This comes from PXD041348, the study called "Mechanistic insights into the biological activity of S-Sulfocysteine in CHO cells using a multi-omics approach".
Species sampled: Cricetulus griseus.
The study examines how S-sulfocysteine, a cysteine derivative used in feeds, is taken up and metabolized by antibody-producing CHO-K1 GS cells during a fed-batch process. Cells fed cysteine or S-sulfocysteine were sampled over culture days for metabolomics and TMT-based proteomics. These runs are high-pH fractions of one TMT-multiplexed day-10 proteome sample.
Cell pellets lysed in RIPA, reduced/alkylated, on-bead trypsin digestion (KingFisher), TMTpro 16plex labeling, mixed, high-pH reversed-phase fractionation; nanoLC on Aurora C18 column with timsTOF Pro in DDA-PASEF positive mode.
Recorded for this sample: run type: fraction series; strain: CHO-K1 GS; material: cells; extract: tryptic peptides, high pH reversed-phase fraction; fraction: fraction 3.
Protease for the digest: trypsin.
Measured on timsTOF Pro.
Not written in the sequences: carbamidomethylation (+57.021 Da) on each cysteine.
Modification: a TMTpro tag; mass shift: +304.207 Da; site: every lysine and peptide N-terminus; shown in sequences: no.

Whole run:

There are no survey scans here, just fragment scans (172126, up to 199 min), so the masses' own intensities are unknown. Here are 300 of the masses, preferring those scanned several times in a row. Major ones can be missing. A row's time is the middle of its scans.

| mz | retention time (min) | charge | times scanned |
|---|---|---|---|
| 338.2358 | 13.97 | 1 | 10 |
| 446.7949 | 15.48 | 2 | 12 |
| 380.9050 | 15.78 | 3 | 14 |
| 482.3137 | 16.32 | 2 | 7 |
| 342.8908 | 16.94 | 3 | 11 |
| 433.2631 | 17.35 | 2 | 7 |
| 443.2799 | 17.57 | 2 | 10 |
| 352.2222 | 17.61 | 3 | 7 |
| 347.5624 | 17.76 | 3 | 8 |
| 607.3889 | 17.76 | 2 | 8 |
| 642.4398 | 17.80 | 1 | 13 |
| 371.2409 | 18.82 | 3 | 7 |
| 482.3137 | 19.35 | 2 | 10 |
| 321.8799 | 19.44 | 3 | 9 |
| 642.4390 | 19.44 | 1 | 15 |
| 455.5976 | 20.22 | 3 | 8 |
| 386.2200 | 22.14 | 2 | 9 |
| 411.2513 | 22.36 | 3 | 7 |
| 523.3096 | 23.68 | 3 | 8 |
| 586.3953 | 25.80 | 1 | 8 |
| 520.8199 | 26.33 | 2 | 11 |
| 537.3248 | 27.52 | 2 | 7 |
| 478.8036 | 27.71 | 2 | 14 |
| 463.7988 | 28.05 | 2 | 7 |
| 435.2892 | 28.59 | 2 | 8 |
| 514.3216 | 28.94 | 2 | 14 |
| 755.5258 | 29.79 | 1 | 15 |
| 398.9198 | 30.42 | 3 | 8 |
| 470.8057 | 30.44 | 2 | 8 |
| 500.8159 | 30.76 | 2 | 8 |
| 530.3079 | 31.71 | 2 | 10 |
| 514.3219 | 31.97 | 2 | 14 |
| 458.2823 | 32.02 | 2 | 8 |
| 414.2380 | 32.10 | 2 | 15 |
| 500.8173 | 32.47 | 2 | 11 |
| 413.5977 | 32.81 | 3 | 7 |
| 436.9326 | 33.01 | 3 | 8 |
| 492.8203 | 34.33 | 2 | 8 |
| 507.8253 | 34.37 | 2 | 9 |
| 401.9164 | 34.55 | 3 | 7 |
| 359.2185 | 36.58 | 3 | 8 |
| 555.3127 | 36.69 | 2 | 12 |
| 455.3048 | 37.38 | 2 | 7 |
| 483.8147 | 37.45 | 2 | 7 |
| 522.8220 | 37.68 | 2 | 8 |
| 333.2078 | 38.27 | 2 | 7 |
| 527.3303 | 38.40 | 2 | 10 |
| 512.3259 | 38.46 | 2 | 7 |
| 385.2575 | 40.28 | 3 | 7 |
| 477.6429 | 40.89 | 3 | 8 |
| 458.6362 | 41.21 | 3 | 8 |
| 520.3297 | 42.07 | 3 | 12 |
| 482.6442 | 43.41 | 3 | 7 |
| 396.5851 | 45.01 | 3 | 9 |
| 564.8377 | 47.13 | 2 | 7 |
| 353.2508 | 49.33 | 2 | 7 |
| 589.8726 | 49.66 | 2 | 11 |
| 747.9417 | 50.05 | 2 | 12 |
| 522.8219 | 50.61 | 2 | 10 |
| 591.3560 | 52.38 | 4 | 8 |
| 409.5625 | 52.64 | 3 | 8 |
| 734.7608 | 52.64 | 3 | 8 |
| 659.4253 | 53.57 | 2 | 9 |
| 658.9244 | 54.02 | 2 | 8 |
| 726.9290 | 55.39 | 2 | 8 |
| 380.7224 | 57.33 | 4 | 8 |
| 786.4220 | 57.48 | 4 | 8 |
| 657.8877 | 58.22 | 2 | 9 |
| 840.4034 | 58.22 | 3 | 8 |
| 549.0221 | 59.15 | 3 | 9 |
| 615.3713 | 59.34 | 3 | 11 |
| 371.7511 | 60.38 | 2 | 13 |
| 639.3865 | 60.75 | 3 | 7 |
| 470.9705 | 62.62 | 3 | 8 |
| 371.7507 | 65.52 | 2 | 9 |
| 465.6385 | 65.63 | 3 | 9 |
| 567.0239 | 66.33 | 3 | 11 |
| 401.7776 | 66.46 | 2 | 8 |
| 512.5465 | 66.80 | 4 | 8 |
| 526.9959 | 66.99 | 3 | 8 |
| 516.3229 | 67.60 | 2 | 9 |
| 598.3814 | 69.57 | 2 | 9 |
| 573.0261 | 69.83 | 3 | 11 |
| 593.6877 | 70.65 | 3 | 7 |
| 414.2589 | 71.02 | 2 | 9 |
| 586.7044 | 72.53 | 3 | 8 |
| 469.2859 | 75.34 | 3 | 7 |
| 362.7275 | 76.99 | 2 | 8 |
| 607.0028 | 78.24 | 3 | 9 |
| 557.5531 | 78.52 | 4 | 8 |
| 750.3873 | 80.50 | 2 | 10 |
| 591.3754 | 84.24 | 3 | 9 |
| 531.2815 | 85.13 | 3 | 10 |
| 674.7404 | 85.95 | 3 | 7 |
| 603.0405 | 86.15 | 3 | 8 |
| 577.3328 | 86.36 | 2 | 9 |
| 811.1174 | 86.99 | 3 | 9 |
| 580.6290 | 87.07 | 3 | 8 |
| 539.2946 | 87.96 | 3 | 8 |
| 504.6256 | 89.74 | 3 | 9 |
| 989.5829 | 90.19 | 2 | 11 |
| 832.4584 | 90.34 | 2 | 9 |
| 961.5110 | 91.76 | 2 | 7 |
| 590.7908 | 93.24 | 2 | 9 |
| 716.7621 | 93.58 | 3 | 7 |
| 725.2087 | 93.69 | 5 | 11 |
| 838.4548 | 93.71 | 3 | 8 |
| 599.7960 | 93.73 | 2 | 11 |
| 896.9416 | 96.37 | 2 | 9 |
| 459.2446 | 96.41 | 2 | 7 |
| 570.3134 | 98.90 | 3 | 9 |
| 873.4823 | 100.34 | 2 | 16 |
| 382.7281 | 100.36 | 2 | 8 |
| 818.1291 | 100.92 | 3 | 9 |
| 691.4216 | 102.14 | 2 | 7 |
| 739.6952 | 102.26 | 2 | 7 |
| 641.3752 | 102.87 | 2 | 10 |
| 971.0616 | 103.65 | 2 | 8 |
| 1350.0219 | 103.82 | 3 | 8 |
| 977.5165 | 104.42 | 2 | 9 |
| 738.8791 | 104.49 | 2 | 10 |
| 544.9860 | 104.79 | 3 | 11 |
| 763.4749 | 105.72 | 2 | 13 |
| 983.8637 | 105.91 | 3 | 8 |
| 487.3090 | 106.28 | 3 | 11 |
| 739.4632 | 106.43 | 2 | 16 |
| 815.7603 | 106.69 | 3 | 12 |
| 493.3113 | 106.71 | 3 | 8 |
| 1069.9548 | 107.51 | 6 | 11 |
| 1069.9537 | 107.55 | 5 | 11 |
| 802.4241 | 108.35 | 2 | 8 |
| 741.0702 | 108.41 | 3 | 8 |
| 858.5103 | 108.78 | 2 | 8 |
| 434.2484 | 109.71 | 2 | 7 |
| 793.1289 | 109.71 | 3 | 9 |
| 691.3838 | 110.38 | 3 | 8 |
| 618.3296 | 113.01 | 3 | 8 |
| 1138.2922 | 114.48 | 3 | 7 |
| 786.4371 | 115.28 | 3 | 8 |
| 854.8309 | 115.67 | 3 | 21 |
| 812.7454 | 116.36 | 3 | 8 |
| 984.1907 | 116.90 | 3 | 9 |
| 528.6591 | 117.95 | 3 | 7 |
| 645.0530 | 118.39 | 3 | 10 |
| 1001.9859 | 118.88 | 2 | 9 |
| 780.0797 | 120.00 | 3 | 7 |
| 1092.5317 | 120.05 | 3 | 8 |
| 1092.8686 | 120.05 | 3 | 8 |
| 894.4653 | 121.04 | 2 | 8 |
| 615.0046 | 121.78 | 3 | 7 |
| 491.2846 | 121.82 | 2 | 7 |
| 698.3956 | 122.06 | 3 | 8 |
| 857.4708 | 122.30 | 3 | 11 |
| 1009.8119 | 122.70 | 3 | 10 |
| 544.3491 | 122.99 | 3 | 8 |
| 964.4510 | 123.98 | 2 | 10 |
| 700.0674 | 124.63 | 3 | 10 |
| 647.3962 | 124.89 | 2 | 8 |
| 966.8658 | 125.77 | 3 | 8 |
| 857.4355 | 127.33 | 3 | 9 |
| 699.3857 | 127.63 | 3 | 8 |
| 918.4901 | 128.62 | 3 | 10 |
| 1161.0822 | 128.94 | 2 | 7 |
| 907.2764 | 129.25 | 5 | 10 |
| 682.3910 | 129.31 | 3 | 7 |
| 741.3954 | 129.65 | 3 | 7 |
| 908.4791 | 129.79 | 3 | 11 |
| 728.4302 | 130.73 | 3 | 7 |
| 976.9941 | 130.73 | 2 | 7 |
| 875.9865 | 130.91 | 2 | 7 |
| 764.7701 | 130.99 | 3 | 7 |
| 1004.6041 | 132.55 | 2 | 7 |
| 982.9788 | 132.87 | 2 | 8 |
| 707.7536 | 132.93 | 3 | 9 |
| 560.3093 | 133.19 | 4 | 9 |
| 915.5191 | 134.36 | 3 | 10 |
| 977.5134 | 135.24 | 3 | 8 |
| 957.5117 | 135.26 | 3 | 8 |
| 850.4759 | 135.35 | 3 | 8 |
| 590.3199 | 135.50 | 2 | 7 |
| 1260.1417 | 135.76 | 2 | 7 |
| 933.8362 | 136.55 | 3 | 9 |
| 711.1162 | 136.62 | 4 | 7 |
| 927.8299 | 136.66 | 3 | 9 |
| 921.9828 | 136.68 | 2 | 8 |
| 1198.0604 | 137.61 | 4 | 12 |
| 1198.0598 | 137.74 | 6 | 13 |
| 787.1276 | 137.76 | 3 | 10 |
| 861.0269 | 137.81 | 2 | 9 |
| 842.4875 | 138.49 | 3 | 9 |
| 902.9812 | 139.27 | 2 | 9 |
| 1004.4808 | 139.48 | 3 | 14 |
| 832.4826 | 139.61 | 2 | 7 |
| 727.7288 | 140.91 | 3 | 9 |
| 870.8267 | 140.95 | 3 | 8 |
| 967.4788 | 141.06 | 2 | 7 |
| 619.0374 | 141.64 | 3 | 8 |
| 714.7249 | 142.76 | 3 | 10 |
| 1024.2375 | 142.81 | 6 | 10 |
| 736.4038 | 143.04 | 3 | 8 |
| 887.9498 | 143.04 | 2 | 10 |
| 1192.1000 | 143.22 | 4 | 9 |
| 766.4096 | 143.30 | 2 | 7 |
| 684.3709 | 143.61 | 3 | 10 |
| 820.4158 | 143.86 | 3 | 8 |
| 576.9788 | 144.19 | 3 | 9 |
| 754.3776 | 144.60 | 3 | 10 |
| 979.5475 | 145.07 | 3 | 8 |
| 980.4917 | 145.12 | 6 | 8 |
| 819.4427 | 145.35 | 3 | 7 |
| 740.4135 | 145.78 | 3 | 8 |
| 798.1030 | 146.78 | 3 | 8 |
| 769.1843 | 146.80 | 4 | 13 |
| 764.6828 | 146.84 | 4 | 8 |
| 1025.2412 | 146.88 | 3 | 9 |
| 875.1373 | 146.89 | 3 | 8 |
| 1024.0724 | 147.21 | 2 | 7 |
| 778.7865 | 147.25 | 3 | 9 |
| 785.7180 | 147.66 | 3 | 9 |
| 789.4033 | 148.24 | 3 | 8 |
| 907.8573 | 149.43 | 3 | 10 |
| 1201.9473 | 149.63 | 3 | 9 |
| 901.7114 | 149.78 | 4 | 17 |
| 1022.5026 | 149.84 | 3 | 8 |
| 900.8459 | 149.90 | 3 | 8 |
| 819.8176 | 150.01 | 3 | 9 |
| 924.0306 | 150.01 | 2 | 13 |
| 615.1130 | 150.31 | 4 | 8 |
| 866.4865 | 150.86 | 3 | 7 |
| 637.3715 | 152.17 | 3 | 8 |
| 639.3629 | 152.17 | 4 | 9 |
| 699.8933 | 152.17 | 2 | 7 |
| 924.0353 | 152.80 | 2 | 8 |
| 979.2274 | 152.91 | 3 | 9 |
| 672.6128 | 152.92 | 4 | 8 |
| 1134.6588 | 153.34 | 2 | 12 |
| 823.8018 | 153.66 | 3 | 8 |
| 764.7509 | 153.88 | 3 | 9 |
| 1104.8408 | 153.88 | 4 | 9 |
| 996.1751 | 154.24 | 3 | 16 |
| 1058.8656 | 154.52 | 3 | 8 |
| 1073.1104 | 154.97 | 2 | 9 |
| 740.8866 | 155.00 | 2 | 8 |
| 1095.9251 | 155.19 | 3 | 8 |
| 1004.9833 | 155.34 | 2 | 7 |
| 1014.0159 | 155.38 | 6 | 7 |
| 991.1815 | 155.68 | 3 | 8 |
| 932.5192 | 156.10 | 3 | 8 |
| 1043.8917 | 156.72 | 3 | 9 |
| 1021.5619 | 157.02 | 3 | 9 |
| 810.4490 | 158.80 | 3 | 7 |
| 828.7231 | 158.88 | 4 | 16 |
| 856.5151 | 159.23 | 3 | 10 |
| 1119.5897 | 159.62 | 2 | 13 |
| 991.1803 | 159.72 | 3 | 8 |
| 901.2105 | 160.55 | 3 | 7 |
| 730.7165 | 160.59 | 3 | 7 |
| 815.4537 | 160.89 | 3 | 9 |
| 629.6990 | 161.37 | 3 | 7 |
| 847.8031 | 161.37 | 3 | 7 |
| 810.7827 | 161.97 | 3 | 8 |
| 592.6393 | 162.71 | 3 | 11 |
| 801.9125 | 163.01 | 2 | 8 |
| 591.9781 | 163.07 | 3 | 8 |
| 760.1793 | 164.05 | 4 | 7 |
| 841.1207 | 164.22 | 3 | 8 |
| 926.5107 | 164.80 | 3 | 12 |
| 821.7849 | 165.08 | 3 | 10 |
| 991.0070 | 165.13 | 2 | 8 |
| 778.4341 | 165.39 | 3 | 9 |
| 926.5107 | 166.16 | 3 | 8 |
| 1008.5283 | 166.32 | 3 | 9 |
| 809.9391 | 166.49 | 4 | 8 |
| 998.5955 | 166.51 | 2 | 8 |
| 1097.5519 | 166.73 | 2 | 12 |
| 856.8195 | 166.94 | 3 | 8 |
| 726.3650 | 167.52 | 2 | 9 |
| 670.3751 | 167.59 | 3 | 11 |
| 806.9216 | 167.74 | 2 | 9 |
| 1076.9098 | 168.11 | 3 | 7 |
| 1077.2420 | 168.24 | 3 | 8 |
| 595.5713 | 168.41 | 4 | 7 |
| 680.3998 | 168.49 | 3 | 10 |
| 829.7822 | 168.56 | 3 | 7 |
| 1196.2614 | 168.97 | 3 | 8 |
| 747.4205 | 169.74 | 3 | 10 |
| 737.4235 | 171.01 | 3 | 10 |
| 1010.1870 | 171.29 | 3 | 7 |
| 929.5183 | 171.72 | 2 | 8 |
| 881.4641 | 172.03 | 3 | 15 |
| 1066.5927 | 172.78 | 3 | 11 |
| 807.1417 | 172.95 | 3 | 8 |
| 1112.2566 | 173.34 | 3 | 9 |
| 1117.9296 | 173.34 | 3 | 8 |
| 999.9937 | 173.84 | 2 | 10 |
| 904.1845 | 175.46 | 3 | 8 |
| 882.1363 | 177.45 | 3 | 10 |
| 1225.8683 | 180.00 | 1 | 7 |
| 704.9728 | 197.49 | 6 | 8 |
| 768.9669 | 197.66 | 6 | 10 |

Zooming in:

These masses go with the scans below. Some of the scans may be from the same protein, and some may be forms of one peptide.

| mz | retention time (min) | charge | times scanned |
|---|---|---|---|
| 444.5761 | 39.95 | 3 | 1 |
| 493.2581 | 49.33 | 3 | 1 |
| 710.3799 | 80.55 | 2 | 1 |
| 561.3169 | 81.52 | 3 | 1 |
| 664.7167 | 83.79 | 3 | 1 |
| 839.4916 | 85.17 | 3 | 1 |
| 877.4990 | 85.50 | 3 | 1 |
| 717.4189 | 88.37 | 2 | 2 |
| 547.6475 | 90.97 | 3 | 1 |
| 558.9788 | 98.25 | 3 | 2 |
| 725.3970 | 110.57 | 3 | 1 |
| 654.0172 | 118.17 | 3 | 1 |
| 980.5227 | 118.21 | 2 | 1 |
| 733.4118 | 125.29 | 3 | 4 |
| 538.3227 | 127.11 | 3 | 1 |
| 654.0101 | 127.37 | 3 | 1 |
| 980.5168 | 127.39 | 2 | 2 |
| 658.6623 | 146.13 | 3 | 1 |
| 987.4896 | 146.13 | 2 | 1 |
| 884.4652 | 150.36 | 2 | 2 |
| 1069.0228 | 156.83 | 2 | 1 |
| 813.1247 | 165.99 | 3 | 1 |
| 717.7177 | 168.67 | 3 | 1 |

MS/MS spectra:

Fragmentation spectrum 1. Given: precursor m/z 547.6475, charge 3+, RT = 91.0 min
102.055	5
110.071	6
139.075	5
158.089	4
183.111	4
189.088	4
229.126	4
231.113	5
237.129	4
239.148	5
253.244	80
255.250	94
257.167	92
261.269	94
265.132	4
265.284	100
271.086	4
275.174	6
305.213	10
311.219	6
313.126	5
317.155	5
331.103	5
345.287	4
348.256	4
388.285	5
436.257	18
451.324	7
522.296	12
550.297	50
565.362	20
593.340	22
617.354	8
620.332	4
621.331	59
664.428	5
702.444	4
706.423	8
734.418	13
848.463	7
Peak labels: 451.324 y1 +K, 565.362 y2 +N, 664.428 y3 +V, 436.257 b1 +M, 550.297 b2 +N, 621.331 b3 +A, 734.418 b4 +L, 848.463 b5 +N, 522.296 a2, 593.340 a3, 706.423 a4, 102.055 imm. E, 305.213 tag ion
Sequence: MNALNEVNK (secure)
Source protein: ubiquitinyl hydrolase 1 (Usp9x, A0A8C2MVQ0)

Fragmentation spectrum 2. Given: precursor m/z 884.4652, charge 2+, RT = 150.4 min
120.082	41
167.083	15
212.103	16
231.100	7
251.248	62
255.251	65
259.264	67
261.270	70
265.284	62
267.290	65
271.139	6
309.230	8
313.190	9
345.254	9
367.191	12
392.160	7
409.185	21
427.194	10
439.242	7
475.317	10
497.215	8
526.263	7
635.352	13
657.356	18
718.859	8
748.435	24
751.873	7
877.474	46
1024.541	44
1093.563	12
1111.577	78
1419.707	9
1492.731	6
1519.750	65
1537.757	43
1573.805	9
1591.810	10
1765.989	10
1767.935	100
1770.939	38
Peak labels: 657.356 y6, 475.317 b2 +AV, 635.352 b3 +C, 748.435 b4 +L, 877.474 b5 +E, 1024.541 b6 +F, 1111.577 b7 +S, 1537.757 b11, 1093.563 b7-18, 1419.707 b10-17, 1519.750 b11-18, 427.194 int. PNNT, 526.263 int. PNNTV, 120.082 imm. F
Sequence: AVCLEFSPNNTVL (secure)
Source protein: Eukaryotic translation initiation factor 2A (Eif2a, A0A8C2MH21)

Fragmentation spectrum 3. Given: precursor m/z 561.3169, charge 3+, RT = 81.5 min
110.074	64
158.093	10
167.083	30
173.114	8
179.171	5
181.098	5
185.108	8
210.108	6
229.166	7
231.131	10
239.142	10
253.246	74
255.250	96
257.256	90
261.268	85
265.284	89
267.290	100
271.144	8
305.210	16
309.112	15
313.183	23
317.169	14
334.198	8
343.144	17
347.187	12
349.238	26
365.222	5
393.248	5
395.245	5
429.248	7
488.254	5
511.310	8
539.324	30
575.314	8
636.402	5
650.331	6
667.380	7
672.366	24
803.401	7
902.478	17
Peak labels: 575.314 y5, 672.366 y6 +P, 803.401 y7 +M, 902.478 y8 +V, 539.324 b2 +PH, 667.380 b3 +Q, 334.198 b3^2, 158.093 y1-17, 110.074 imm. H
Sequence: PHQIVMPSAIER (probable)
Source protein: ubiquitinyl hydrolase 1 (Usp9x, A0A8C2MVQ0)

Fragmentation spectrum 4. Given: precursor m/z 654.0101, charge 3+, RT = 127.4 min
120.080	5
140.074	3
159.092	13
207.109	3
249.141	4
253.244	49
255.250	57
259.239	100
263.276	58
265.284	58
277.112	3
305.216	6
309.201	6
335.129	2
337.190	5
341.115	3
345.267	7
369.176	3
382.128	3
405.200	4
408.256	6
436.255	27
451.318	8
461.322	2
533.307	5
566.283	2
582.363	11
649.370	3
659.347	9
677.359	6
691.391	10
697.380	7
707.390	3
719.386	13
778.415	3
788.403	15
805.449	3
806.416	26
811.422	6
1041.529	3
Peak labels: 451.318 y1 +K, 582.363 y2 +M, 697.380 y3 +D, 811.422 y4 +N, 1041.529 y6 +TE, 436.255 b1 +M, 533.307 b2 +P, 719.386 b3 +W, 806.416 b4 +S, 788.403 b4-18, 408.256 a1, 691.391 a3, 159.092 imm. W, 305.216 tag ion
Sequence: MPWSITENDMK (secure)
Source protein: Exosome complex exonuclease RRP44 (A0A8C2MWB4)

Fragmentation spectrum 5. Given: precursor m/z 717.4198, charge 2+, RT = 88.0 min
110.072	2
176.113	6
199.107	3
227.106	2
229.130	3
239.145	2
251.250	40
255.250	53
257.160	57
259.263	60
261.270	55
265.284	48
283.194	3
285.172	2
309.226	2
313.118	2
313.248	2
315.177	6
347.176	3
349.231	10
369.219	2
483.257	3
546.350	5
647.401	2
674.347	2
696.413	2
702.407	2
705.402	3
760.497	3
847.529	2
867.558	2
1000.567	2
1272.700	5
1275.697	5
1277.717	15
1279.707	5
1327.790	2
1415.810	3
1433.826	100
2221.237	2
Peak labels: 674.347 y6, 546.350 b3 +GAL, 647.401 b4 +T, 760.497 b5 +L, 847.529 b6 +S, 257.160 y2-17, 483.257 y4-17, 1433.826 p
Sequence: GALTLSSPEVR (probable)
Source protein: Exosome complex exonuclease RRP44 (A0A8C2MWB4)

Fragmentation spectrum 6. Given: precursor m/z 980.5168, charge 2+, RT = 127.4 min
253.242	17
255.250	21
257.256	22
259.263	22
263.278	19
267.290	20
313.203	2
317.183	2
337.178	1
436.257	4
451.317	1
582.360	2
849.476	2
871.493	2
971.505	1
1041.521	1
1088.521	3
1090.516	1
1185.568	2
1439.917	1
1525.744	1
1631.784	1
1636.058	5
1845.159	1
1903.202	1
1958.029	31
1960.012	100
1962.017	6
Same neutral mass as scan 4, in a different charge state and at about the same time. Shared peaks include scan 4's b1, y1, y2 and y6.
Peak labels: 451.317 y1 +K, 582.360 y2 +M, 1041.521 y6, 436.257 b1 +M, 971.505 p-18^2, 1960.012 p
Sequence: MPWSITENDMK (probable)
Source protein: Exosome complex exonuclease RRP44 (A0A8C2MWB4)

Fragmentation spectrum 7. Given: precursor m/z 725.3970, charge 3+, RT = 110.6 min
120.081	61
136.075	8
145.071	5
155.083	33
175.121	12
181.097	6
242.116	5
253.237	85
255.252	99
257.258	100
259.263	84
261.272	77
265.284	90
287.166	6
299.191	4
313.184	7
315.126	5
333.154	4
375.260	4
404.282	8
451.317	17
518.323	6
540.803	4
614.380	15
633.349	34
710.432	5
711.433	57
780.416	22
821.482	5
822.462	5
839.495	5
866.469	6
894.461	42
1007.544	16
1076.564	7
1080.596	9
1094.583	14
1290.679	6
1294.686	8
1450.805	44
Peak labels: 451.317 y1 +K, 614.380 y2 +Y, 711.433 y3 +P, 839.495 y4 +Q, 1080.596 y7 +PGS, 540.803 y7^2, 404.282 b1 +V, 518.323 b2 +N, 633.349 b3 +D, 780.416 b4 +F, 894.461 b5 +N, 1007.544 b6 +L, 1094.583 b7 +S, 821.482 y4-18, 822.462 y4-17, 1076.564 b7-18, 866.469 a5, 120.081 imm. F, 136.075 imm. Y
Sequence: VNDFNLSPGSQPYK (secure)
Source protein: Eukaryotic translation initiation factor 2A (Eif2a, A0A8C2MH21)

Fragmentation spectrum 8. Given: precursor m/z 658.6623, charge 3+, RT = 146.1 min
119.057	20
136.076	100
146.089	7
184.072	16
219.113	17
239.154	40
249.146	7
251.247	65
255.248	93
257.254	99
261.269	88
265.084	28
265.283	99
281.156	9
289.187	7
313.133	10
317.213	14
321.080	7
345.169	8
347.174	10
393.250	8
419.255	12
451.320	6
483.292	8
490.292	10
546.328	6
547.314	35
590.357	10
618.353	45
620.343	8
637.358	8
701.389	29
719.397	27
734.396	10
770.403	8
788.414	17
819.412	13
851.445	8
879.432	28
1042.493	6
Peak labels: 419.255 b1 +N, 490.292 b2 +A, 547.314 b3 +G, 618.353 b4 +A, 719.397 b5 +T, 879.432 b6 +C, 1042.493 b7 +Y, 483.292 y4-18, 701.389 b5-18, 590.357 a4, 136.076 imm. Y
Sequence: NAGATCYMNSVIQQL (secure)
Source protein: ubiquitinyl hydrolase 1 (Usp9x, A0A8C2MVQ0)

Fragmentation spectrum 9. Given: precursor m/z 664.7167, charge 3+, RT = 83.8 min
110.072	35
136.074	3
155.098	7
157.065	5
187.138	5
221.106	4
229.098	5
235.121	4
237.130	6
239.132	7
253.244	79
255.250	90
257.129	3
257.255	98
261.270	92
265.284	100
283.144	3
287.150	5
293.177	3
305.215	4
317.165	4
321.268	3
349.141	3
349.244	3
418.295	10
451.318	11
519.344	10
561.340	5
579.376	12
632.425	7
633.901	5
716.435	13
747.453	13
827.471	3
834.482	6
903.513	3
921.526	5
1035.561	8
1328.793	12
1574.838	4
Peak labels: 451.318 y1 +K, 579.376 y2 +Q, 716.435 y3 +H, 1574.838 y11, 418.295 b1 +I, 519.344 b2 +T, 632.425 b3 +L, 747.453 b4 +D, 834.482 b5 +S, 921.526 b6 +S, 1035.561 b7 +N, 827.471 y4-17, 903.513 b6-18, 110.072 imm. H, 305.215 tag ion
Sequence: ITLDSSNLQHQK (secure)
Source protein: Exosome complex exonuclease RRP44 (A0A8C2MWB4)

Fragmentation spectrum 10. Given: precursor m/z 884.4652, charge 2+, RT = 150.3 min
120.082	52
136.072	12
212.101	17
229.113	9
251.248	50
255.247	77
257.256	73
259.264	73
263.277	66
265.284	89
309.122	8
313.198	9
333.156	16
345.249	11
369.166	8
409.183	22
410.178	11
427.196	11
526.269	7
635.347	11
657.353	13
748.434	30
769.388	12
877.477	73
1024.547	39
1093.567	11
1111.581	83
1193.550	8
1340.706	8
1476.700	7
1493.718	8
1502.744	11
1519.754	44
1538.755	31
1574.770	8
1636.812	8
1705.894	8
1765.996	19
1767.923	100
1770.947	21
The same precursor as scan 2 and at about the same time. Recurring here: scan 2's b3, b4, b5, b6, b7 and y6.
Peak labels: 657.353 y6, 635.347 b3 +AVC, 748.434 b4 +L, 877.477 b5 +E, 1024.547 b6 +F, 1111.581 b7 +S, 1636.812 b12, 1093.567 b7-18, 1519.754 b11-18, 1767.923 p, 427.196 int. PNNT, 120.082 imm. F
Sequence: AVCLEFSPNNTVL (secure)
Source protein: Eukaryotic translation initiation factor 2A (Eif2a, A0A8C2MH21)

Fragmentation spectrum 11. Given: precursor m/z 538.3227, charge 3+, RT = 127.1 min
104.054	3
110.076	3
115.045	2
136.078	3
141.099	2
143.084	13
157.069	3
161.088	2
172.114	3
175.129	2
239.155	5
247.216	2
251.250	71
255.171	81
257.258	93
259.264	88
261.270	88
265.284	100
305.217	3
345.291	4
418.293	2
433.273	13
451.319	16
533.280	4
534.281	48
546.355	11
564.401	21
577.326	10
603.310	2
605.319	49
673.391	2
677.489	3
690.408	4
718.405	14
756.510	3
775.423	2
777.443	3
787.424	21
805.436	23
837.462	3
Peak labels: 451.319 y1 +K, 564.401 y2 +I, 677.489 y3 +I, 534.281 b2 +ND, 605.319 b3 +A, 718.405 b4 +L, 805.436 b5 +S, 787.424 b5-18, 577.326 a3, 690.408 a4, 777.443 a5, 104.054 imm. M
Sequence: NDALSMIIK (secure)
Source protein: ubiquitinyl hydrolase 1 (Usp9x, A0A8C2MVQ0)

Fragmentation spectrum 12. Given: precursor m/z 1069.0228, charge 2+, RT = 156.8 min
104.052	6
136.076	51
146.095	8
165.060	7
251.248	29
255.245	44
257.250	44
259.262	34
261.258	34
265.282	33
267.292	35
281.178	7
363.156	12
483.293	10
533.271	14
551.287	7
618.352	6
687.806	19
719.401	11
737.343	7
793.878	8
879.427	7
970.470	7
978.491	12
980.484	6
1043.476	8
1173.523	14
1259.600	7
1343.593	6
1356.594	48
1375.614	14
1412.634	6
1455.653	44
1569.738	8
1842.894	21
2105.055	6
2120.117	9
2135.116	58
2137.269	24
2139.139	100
Relative to scan 8, this peptide measures about 163.07 Da heavier. Shared peaks include that scan's b4, b5 and b6.
Peak labels: 551.287 y4, 618.352 b4, 719.401 b5 +T, 879.427 b6 +C, 1173.523 b8 +YM, 1842.894 b14, 533.271 y4-18, 1356.594 b10-18, 1455.653 b11-18, 1569.738 b12-17, 483.293 int. IQQL, 104.052 imm. M, 136.076 imm. Y
Sequence: NAGATCYMNSVIQQLY (probable)
Source protein: ubiquitinyl hydrolase 1 (Usp9x, A0A8C2MVQ0)

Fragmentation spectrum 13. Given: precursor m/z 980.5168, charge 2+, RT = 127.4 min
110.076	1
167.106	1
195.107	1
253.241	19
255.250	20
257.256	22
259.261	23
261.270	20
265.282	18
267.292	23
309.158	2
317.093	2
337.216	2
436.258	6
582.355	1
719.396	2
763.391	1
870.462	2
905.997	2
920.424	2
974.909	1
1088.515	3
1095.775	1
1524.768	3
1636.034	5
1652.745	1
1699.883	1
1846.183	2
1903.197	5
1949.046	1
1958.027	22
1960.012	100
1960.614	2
The same neutral mass as scan 4, at another charge and at about the same time. The peaks in common include scan 4's b1, b3 and y2.
Peak labels: 582.355 y2 +MK, 1524.768 y10, 436.258 b1 +M, 719.396 b3 +PW, 1960.012 p
Sequence: MPWSITENDMK (probable)
Source protein: Exosome complex exonuclease RRP44 (A0A8C2MWB4)

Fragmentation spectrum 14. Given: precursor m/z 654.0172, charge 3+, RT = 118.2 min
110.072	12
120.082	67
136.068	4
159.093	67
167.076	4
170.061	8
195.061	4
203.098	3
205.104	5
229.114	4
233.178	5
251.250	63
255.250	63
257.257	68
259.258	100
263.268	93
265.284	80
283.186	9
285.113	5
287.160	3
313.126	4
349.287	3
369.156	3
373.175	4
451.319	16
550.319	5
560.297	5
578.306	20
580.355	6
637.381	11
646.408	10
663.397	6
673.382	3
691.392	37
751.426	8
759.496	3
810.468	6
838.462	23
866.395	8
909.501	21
Peak labels: 451.319 y1 +K, 580.355 y2 +E, 637.381 y3 +G, 751.426 y4 +N, 578.306 b3 +DGT, 691.392 b4 +L, 838.462 b5 +F, 909.501 b6 +A, 560.297 b3-18, 673.382 b4-18, 550.319 a3, 663.397 a4, 810.468 a5, 120.082 imm. F, 159.093 imm. W
Sequence: DGTLFAWNNGEK (secure)
Source protein: Eukaryotic translation initiation factor 2A (Eif2a, A0A8C2MH21)

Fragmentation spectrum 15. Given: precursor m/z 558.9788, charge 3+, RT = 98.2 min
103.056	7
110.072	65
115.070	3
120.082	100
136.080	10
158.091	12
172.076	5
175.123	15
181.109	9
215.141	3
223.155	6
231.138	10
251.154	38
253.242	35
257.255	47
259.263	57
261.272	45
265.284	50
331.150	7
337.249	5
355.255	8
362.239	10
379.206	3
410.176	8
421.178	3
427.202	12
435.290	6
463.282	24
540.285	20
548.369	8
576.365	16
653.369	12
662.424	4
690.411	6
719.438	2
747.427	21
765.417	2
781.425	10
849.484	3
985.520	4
Peak labels: 427.202 y3 +HDR, 540.285 y4 +L, 653.369 y5 +I, 781.425 y6 +Q, 985.520 y8 +GF, 362.239 b1 +G, 463.282 b2 +T, 576.365 b3 +L, 690.411 b4 +N, 747.427 b5 +G, 158.091 y1-17, 410.176 y3-17, 435.290 a2, 548.369 a3, 719.438 a5, 110.072 imm. H, 120.082 imm. F
Sequence: GTLNGFQILHDR (secure)
Source protein: ubiquitinyl hydrolase 1 (Usp9x, A0A8C2MVQ0)

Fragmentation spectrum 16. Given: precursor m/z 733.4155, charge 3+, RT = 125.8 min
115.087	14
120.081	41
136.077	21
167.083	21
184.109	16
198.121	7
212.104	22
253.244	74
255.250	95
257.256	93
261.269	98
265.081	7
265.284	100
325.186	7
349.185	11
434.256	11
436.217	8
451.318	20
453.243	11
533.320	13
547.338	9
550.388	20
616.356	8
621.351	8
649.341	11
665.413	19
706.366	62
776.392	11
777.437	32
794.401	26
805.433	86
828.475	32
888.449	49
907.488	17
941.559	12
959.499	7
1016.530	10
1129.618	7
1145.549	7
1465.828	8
Peak labels: 451.318 y1 +K, 550.388 y2 +V, 665.413 y3 +D, 828.475 y4 +Y, 941.559 y5 +L, 649.341 b4, 706.366 b5 +G, 805.433 b6 +V, 1016.530 b8 +PN, 1129.618 b9 +L, 621.351 a4, 777.437 a6, 325.186 int. PNL, 453.243 int. PNLQ, 136.077 imm. Y
Sequence: DGTAGVPNLQLYDVK (secure)
Source protein: Eukaryotic translation initiation factor 2A (Eif2a, A0A8C2MH21)

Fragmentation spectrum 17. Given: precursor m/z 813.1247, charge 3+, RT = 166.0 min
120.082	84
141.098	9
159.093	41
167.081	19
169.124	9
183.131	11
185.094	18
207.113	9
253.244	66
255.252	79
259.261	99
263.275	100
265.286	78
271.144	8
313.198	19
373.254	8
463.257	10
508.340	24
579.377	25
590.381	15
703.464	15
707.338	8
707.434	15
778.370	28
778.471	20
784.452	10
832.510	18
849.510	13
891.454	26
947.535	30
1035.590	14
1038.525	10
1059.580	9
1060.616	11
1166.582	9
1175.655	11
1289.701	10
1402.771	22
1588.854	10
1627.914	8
Peak labels: 508.340 y2 +GK, 579.377 y3 +A, 707.434 y4 +Q, 778.471 y5 +A, 849.510 y6 +A, 1035.590 y7 +W, 590.381 b3 +ALT, 703.464 b4 +L, 832.510 b5 +E, 947.535 b6 +D, 1060.616 b7 +L, 1175.655 b8 +D, 1289.701 b9 +N, 1402.771 b10 +I, 1588.854 b11 +W, 159.093 imm. W
Sequence: ALTLEDLDNIWAAQAGK (secure)
Source protein: ubiquitinyl hydrolase 1 (Usp9x, A0A8C2MVQ0)

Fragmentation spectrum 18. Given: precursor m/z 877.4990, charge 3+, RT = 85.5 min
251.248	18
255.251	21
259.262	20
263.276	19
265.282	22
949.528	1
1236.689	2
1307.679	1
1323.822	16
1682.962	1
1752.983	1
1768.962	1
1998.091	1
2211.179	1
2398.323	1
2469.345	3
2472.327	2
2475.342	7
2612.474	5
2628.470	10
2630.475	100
Peak labels: 1323.822 y6, 1768.962 y11, 1998.091 y13 +TQ, 949.528 b6, 1307.679 b10, 2630.475 p
Sequence: NTITQSVSGDPEVDKK (probable)
Source protein: Eukaryotic translation initiation factor 2A (Eif2a, A0A8C2MH21)

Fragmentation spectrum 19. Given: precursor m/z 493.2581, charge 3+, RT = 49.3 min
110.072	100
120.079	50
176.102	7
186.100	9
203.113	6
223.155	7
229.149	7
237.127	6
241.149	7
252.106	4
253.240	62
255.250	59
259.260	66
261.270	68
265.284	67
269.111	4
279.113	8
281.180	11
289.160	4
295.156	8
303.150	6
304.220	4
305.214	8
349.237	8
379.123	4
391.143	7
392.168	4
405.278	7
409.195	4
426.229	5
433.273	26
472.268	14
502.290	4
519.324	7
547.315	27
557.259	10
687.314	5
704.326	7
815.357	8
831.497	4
Peak labels: 289.160 y2 +NR, 557.259 y4 +MH, 704.326 y5 +F, 433.273 b1 +Q, 547.315 b2 +N, 409.195 y3-17, 815.357 y6-17, 405.278 a1, 519.324 a2, 110.072 imm. H, 120.079 imm. F, 305.214 tag ion
Sequence: QNVQFMHNR (secure)
Source protein: ubiquitinyl hydrolase 1 (Usp9x, A0A8C2MVQ0)

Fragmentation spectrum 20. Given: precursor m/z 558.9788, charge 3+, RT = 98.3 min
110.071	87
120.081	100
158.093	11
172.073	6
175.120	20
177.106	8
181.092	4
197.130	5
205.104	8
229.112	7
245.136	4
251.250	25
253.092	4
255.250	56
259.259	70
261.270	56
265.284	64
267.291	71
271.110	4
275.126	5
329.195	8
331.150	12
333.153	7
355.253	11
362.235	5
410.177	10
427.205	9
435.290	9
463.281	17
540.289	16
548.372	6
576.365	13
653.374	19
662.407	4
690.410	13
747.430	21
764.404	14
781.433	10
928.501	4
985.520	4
The same precursor as scan 15 and at about the same time. Recurring here: that scan's b3, b4, b5, y3, y4, y5, y6 and y8.
Peak labels: 175.120 y1 +R, 427.205 y3 +HD, 540.289 y4 +L, 653.374 y5 +I, 781.433 y6 +Q, 928.501 y7 +F, 985.520 y8 +G, 362.235 b1 +G, 463.281 b2 +T, 576.365 b3 +L, 690.410 b4 +N, 747.430 b5 +G, 158.093 y1-17, 410.177 y3-17, 205.104 y3-18^2, 764.404 y6-17, 435.290 a2, 548.372 a3, 172.073 int. NG, 253.092 int. HD, 333.153 int. GFQ, 110.071 imm. H, 120.081 imm. F
Sequence: GTLNGFQILHDR (secure)
Source protein: ubiquitinyl hydrolase 1 (Usp9x, A0A8C2MVQ0)

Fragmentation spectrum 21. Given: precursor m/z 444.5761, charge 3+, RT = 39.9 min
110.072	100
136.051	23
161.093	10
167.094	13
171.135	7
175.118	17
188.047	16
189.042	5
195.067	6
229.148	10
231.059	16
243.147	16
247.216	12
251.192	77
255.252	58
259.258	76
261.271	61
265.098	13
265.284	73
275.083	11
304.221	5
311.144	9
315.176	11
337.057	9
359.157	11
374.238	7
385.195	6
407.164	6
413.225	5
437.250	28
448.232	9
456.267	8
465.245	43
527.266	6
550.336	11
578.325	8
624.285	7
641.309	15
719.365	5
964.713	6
Peak labels: 175.118 y1 +R, 413.225 y3 +TH, 527.266 y4 +N, 641.309 y5 +N, 465.245 b1 +C, 578.325 b2 +I, 624.285 y5-17, 437.250 a1, 550.336 a2, 110.072 imm. H
Sequence: CIINNTHR (secure)
Source protein: ubiquitinyl hydrolase 1 (Usp9x, A0A8C2MVQ0)

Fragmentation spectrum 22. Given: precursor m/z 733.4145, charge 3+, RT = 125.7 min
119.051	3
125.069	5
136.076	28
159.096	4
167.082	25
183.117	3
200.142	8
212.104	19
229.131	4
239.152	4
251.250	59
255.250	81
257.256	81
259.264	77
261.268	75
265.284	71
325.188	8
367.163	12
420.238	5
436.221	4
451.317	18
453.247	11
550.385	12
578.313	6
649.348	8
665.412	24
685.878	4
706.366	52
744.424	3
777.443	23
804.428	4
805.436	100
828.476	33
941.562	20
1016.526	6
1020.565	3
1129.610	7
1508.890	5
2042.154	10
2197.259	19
The same precursor as scan 16 and at about the same time. The peaks in common include scan 16's b6, b8, b9, y1, y2, y3, y4 and y5.
Peak labels: 451.317 y1 +K, 550.385 y2 +V, 665.412 y3 +D, 828.476 y4 +Y, 941.562 y5 +L, 420.238 b1 +D, 578.313 b3 +GT, 649.348 b4 +A, 706.366 b5 +G, 805.436 b6 +V, 1016.526 b8 +PN, 1129.610 b9 +L, 777.443 a6, 325.188 int. PNL, 453.247 int. PNLQ, 136.076 imm. Y
Sequence: DGTAGVPNLQLYDVK (secure)
Source protein: Eukaryotic translation initiation factor 2A (Eif2a, A0A8C2MH21)

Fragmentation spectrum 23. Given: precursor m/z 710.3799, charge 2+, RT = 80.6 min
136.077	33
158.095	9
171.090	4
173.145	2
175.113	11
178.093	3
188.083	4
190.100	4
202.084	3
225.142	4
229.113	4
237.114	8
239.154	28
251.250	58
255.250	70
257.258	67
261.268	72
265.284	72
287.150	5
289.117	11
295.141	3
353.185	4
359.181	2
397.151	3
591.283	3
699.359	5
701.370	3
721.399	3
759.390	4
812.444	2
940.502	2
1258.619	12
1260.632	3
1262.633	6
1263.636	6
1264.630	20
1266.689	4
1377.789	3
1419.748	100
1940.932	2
Peak labels: 721.399 y6, 699.359 b4, 812.444 b5 +L, 940.502 b6 +Q, 158.095 y1-17, 591.283 y5-17, 701.370 p-18^2, 1419.748 p, 136.077 imm. Y
Sequence: SGSYLQGTFR (probable)
Source protein: Exosome complex exonuclease RRP44 (A0A8C2MWB4)

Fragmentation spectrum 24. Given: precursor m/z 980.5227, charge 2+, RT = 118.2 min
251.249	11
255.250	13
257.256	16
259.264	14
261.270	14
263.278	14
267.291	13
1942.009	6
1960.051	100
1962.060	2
Peak labels: 1960.051 p
Sequence: DGTLFAWNNGEK (uncertain)
Source protein: Eukaryotic translation initiation factor 2A (Eif2a, A0A8C2MH21), if the peptide is right

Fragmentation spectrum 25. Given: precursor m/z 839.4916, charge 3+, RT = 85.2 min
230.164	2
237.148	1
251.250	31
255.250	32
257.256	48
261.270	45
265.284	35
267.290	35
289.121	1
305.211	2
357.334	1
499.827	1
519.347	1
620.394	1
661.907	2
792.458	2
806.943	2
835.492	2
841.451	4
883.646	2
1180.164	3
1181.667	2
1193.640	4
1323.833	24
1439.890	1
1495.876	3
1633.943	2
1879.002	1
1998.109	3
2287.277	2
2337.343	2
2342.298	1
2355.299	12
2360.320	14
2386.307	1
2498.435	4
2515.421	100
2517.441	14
Against scan 18, this peptide measures about 114.02 Da lighter. Shared peaks include scan 18's y6 and y13. Shifted by that mass: scan 18's b6 to 835.492 (b5 here), b10 to 1193.640 (b9 here).
Peak labels: 499.827 y3^2 +DKK, 1323.833 y6 +PEV, 1495.876 y8 +GD, 1998.109 y13, 519.347 b2 +TI, 620.394 b3 +T, 835.492 b5 +QS, 1193.640 b9
Sequence: TITQSVSGDPEVDKK (uncertain)
Source protein: Eukaryotic translation initiation factor 2A (Eif2a, A0A8C2MH21), if the peptide is right

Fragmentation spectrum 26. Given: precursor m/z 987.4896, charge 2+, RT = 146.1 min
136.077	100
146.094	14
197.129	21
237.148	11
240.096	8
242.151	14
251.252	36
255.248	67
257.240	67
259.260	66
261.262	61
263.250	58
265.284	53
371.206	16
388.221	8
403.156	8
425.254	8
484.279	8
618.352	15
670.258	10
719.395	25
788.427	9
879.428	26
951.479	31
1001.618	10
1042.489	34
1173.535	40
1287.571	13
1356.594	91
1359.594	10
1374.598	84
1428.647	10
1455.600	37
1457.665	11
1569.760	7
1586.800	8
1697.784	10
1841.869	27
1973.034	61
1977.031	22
Same neutral mass as scan 8, at another charge and at about the same time. The peaks in common include that scan's b4, b5, b6 and b7.
Peak labels: 388.221 y3 +QQL, 618.352 b4, 719.395 b5 +T, 879.428 b6 +C, 1042.489 b7 +Y, 1173.535 b8 +M, 1287.571 b9 +N, 1374.598 b10 +S, 242.151 y2-18, 484.279 y4-17, 1356.594 b10-18, 1697.784 b13-17, 136.077 imm. Y
Sequence: NAGATCYMNSVIQQL (secure)
Source protein: ubiquitinyl hydrolase 1 (Usp9x, A0A8C2MVQ0)

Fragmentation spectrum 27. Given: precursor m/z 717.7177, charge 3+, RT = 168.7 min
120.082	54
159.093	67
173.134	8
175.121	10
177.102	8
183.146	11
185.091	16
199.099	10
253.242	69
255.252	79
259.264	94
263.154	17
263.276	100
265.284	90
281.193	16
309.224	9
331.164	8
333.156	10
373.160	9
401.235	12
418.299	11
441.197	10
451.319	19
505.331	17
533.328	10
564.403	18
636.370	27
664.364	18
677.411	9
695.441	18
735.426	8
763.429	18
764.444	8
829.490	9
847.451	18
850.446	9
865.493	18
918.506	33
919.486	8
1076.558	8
Peak labels: 175.121 y1 +R, 418.299 b1 +I, 533.328 b2 +D, 664.364 b3 +M, 763.429 b4 +V, 505.331 a2, 636.370 a3
Sequence: IDMVPELLSSNLCSLR (probable)
Source protein: Exosome complex exonuclease RRP44 (A0A8C2MWB4)

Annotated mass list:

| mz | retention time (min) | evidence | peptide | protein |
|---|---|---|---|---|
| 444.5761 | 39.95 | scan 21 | CIINNTHR | Usp9x |
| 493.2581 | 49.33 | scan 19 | QNVQFMHNR | Usp9x |
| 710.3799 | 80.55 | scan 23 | SGSYLQGTFR | Exosome complex exonuclease RRP44 (A0A8C2MWB4) |
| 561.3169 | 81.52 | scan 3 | PHQIVMPSAIER | Usp9x |
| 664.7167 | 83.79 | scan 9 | ITLDSSNLQHQK | Exosome complex exonuclease RRP44 (A0A8C2MWB4) |
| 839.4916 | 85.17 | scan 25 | TITQSVSGDPEVDKK (uncertain) | Eif2a, if the peptide is right |
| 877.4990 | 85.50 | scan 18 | NTITQSVSGDPEVDKK | Eif2a |
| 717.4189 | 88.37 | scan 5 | GALTLSSPEVR | Exosome complex exonuclease RRP44 (A0A8C2MWB4) |
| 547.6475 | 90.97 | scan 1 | MNALNEVNK | Usp9x |
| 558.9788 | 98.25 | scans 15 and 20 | GTLNGFQILHDR | Usp9x |
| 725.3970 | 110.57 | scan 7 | VNDFNLSPGSQPYK | Eif2a |
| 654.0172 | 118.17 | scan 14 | DGTLFAWNNGEK | Eif2a |
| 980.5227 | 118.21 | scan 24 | DGTLFAWNNGEK (uncertain) | Eif2a, if the peptide is right |
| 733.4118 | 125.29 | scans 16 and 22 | DGTAGVPNLQLYDVK | Eif2a |
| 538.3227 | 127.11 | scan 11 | NDALSMIIK | Usp9x |
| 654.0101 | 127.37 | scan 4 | MPWSITENDMK | Exosome complex exonuclease RRP44 (A0A8C2MWB4) |
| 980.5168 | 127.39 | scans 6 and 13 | MPWSITENDMK | Exosome complex exonuclease RRP44 (A0A8C2MWB4) |
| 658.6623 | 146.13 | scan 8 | NAGATCYMNSVIQQL | Usp9x |
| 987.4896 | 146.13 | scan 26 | NAGATCYMNSVIQQL | Usp9x |
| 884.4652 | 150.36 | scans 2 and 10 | AVCLEFSPNNTVL | Eif2a |
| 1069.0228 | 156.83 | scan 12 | NAGATCYMNSVIQQLY | Usp9x |
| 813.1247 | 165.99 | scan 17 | ALTLEDLDNIWAAQAGK | Usp9x |
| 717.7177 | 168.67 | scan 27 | IDMVPELLSSNLCSLR | Exosome complex exonuclease RRP44 (A0A8C2MWB4) |

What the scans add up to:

- Scans 1, 3, 8, 11, 12, 15, 17, 19, 20, 21 and 26: 9 peptides of ubiquitinyl hydrolase 1 (Usp9x, A0A8C2MVQ0). These scans cover residues 147-154, 229-240, 304-312, 352-360, 425-441, 1566-1581, 1982-1993 and 1998-2006 of its 2558 residues.
- Scans 2, 7, 10, 14, 16, 18 and 22: 5 peptides of Eukaryotic translation initiation factor 2A (Eif2a, A0A8C2MH21). These scans cover residues 57-68, 88-100, 111-125, 180-193 and 528-543 of its 592 residues. Scans 24 and 25 may belong here too.
- Scans 4, 5, 6, 9, 13, 23 and 27: 5 peptides of Exosome complex exonuclease RRP44 (A0A8C2MWB4). These scans cover residues 243-252, 455-465, 537-552, 628-638 and 911-922 of its 958 residues.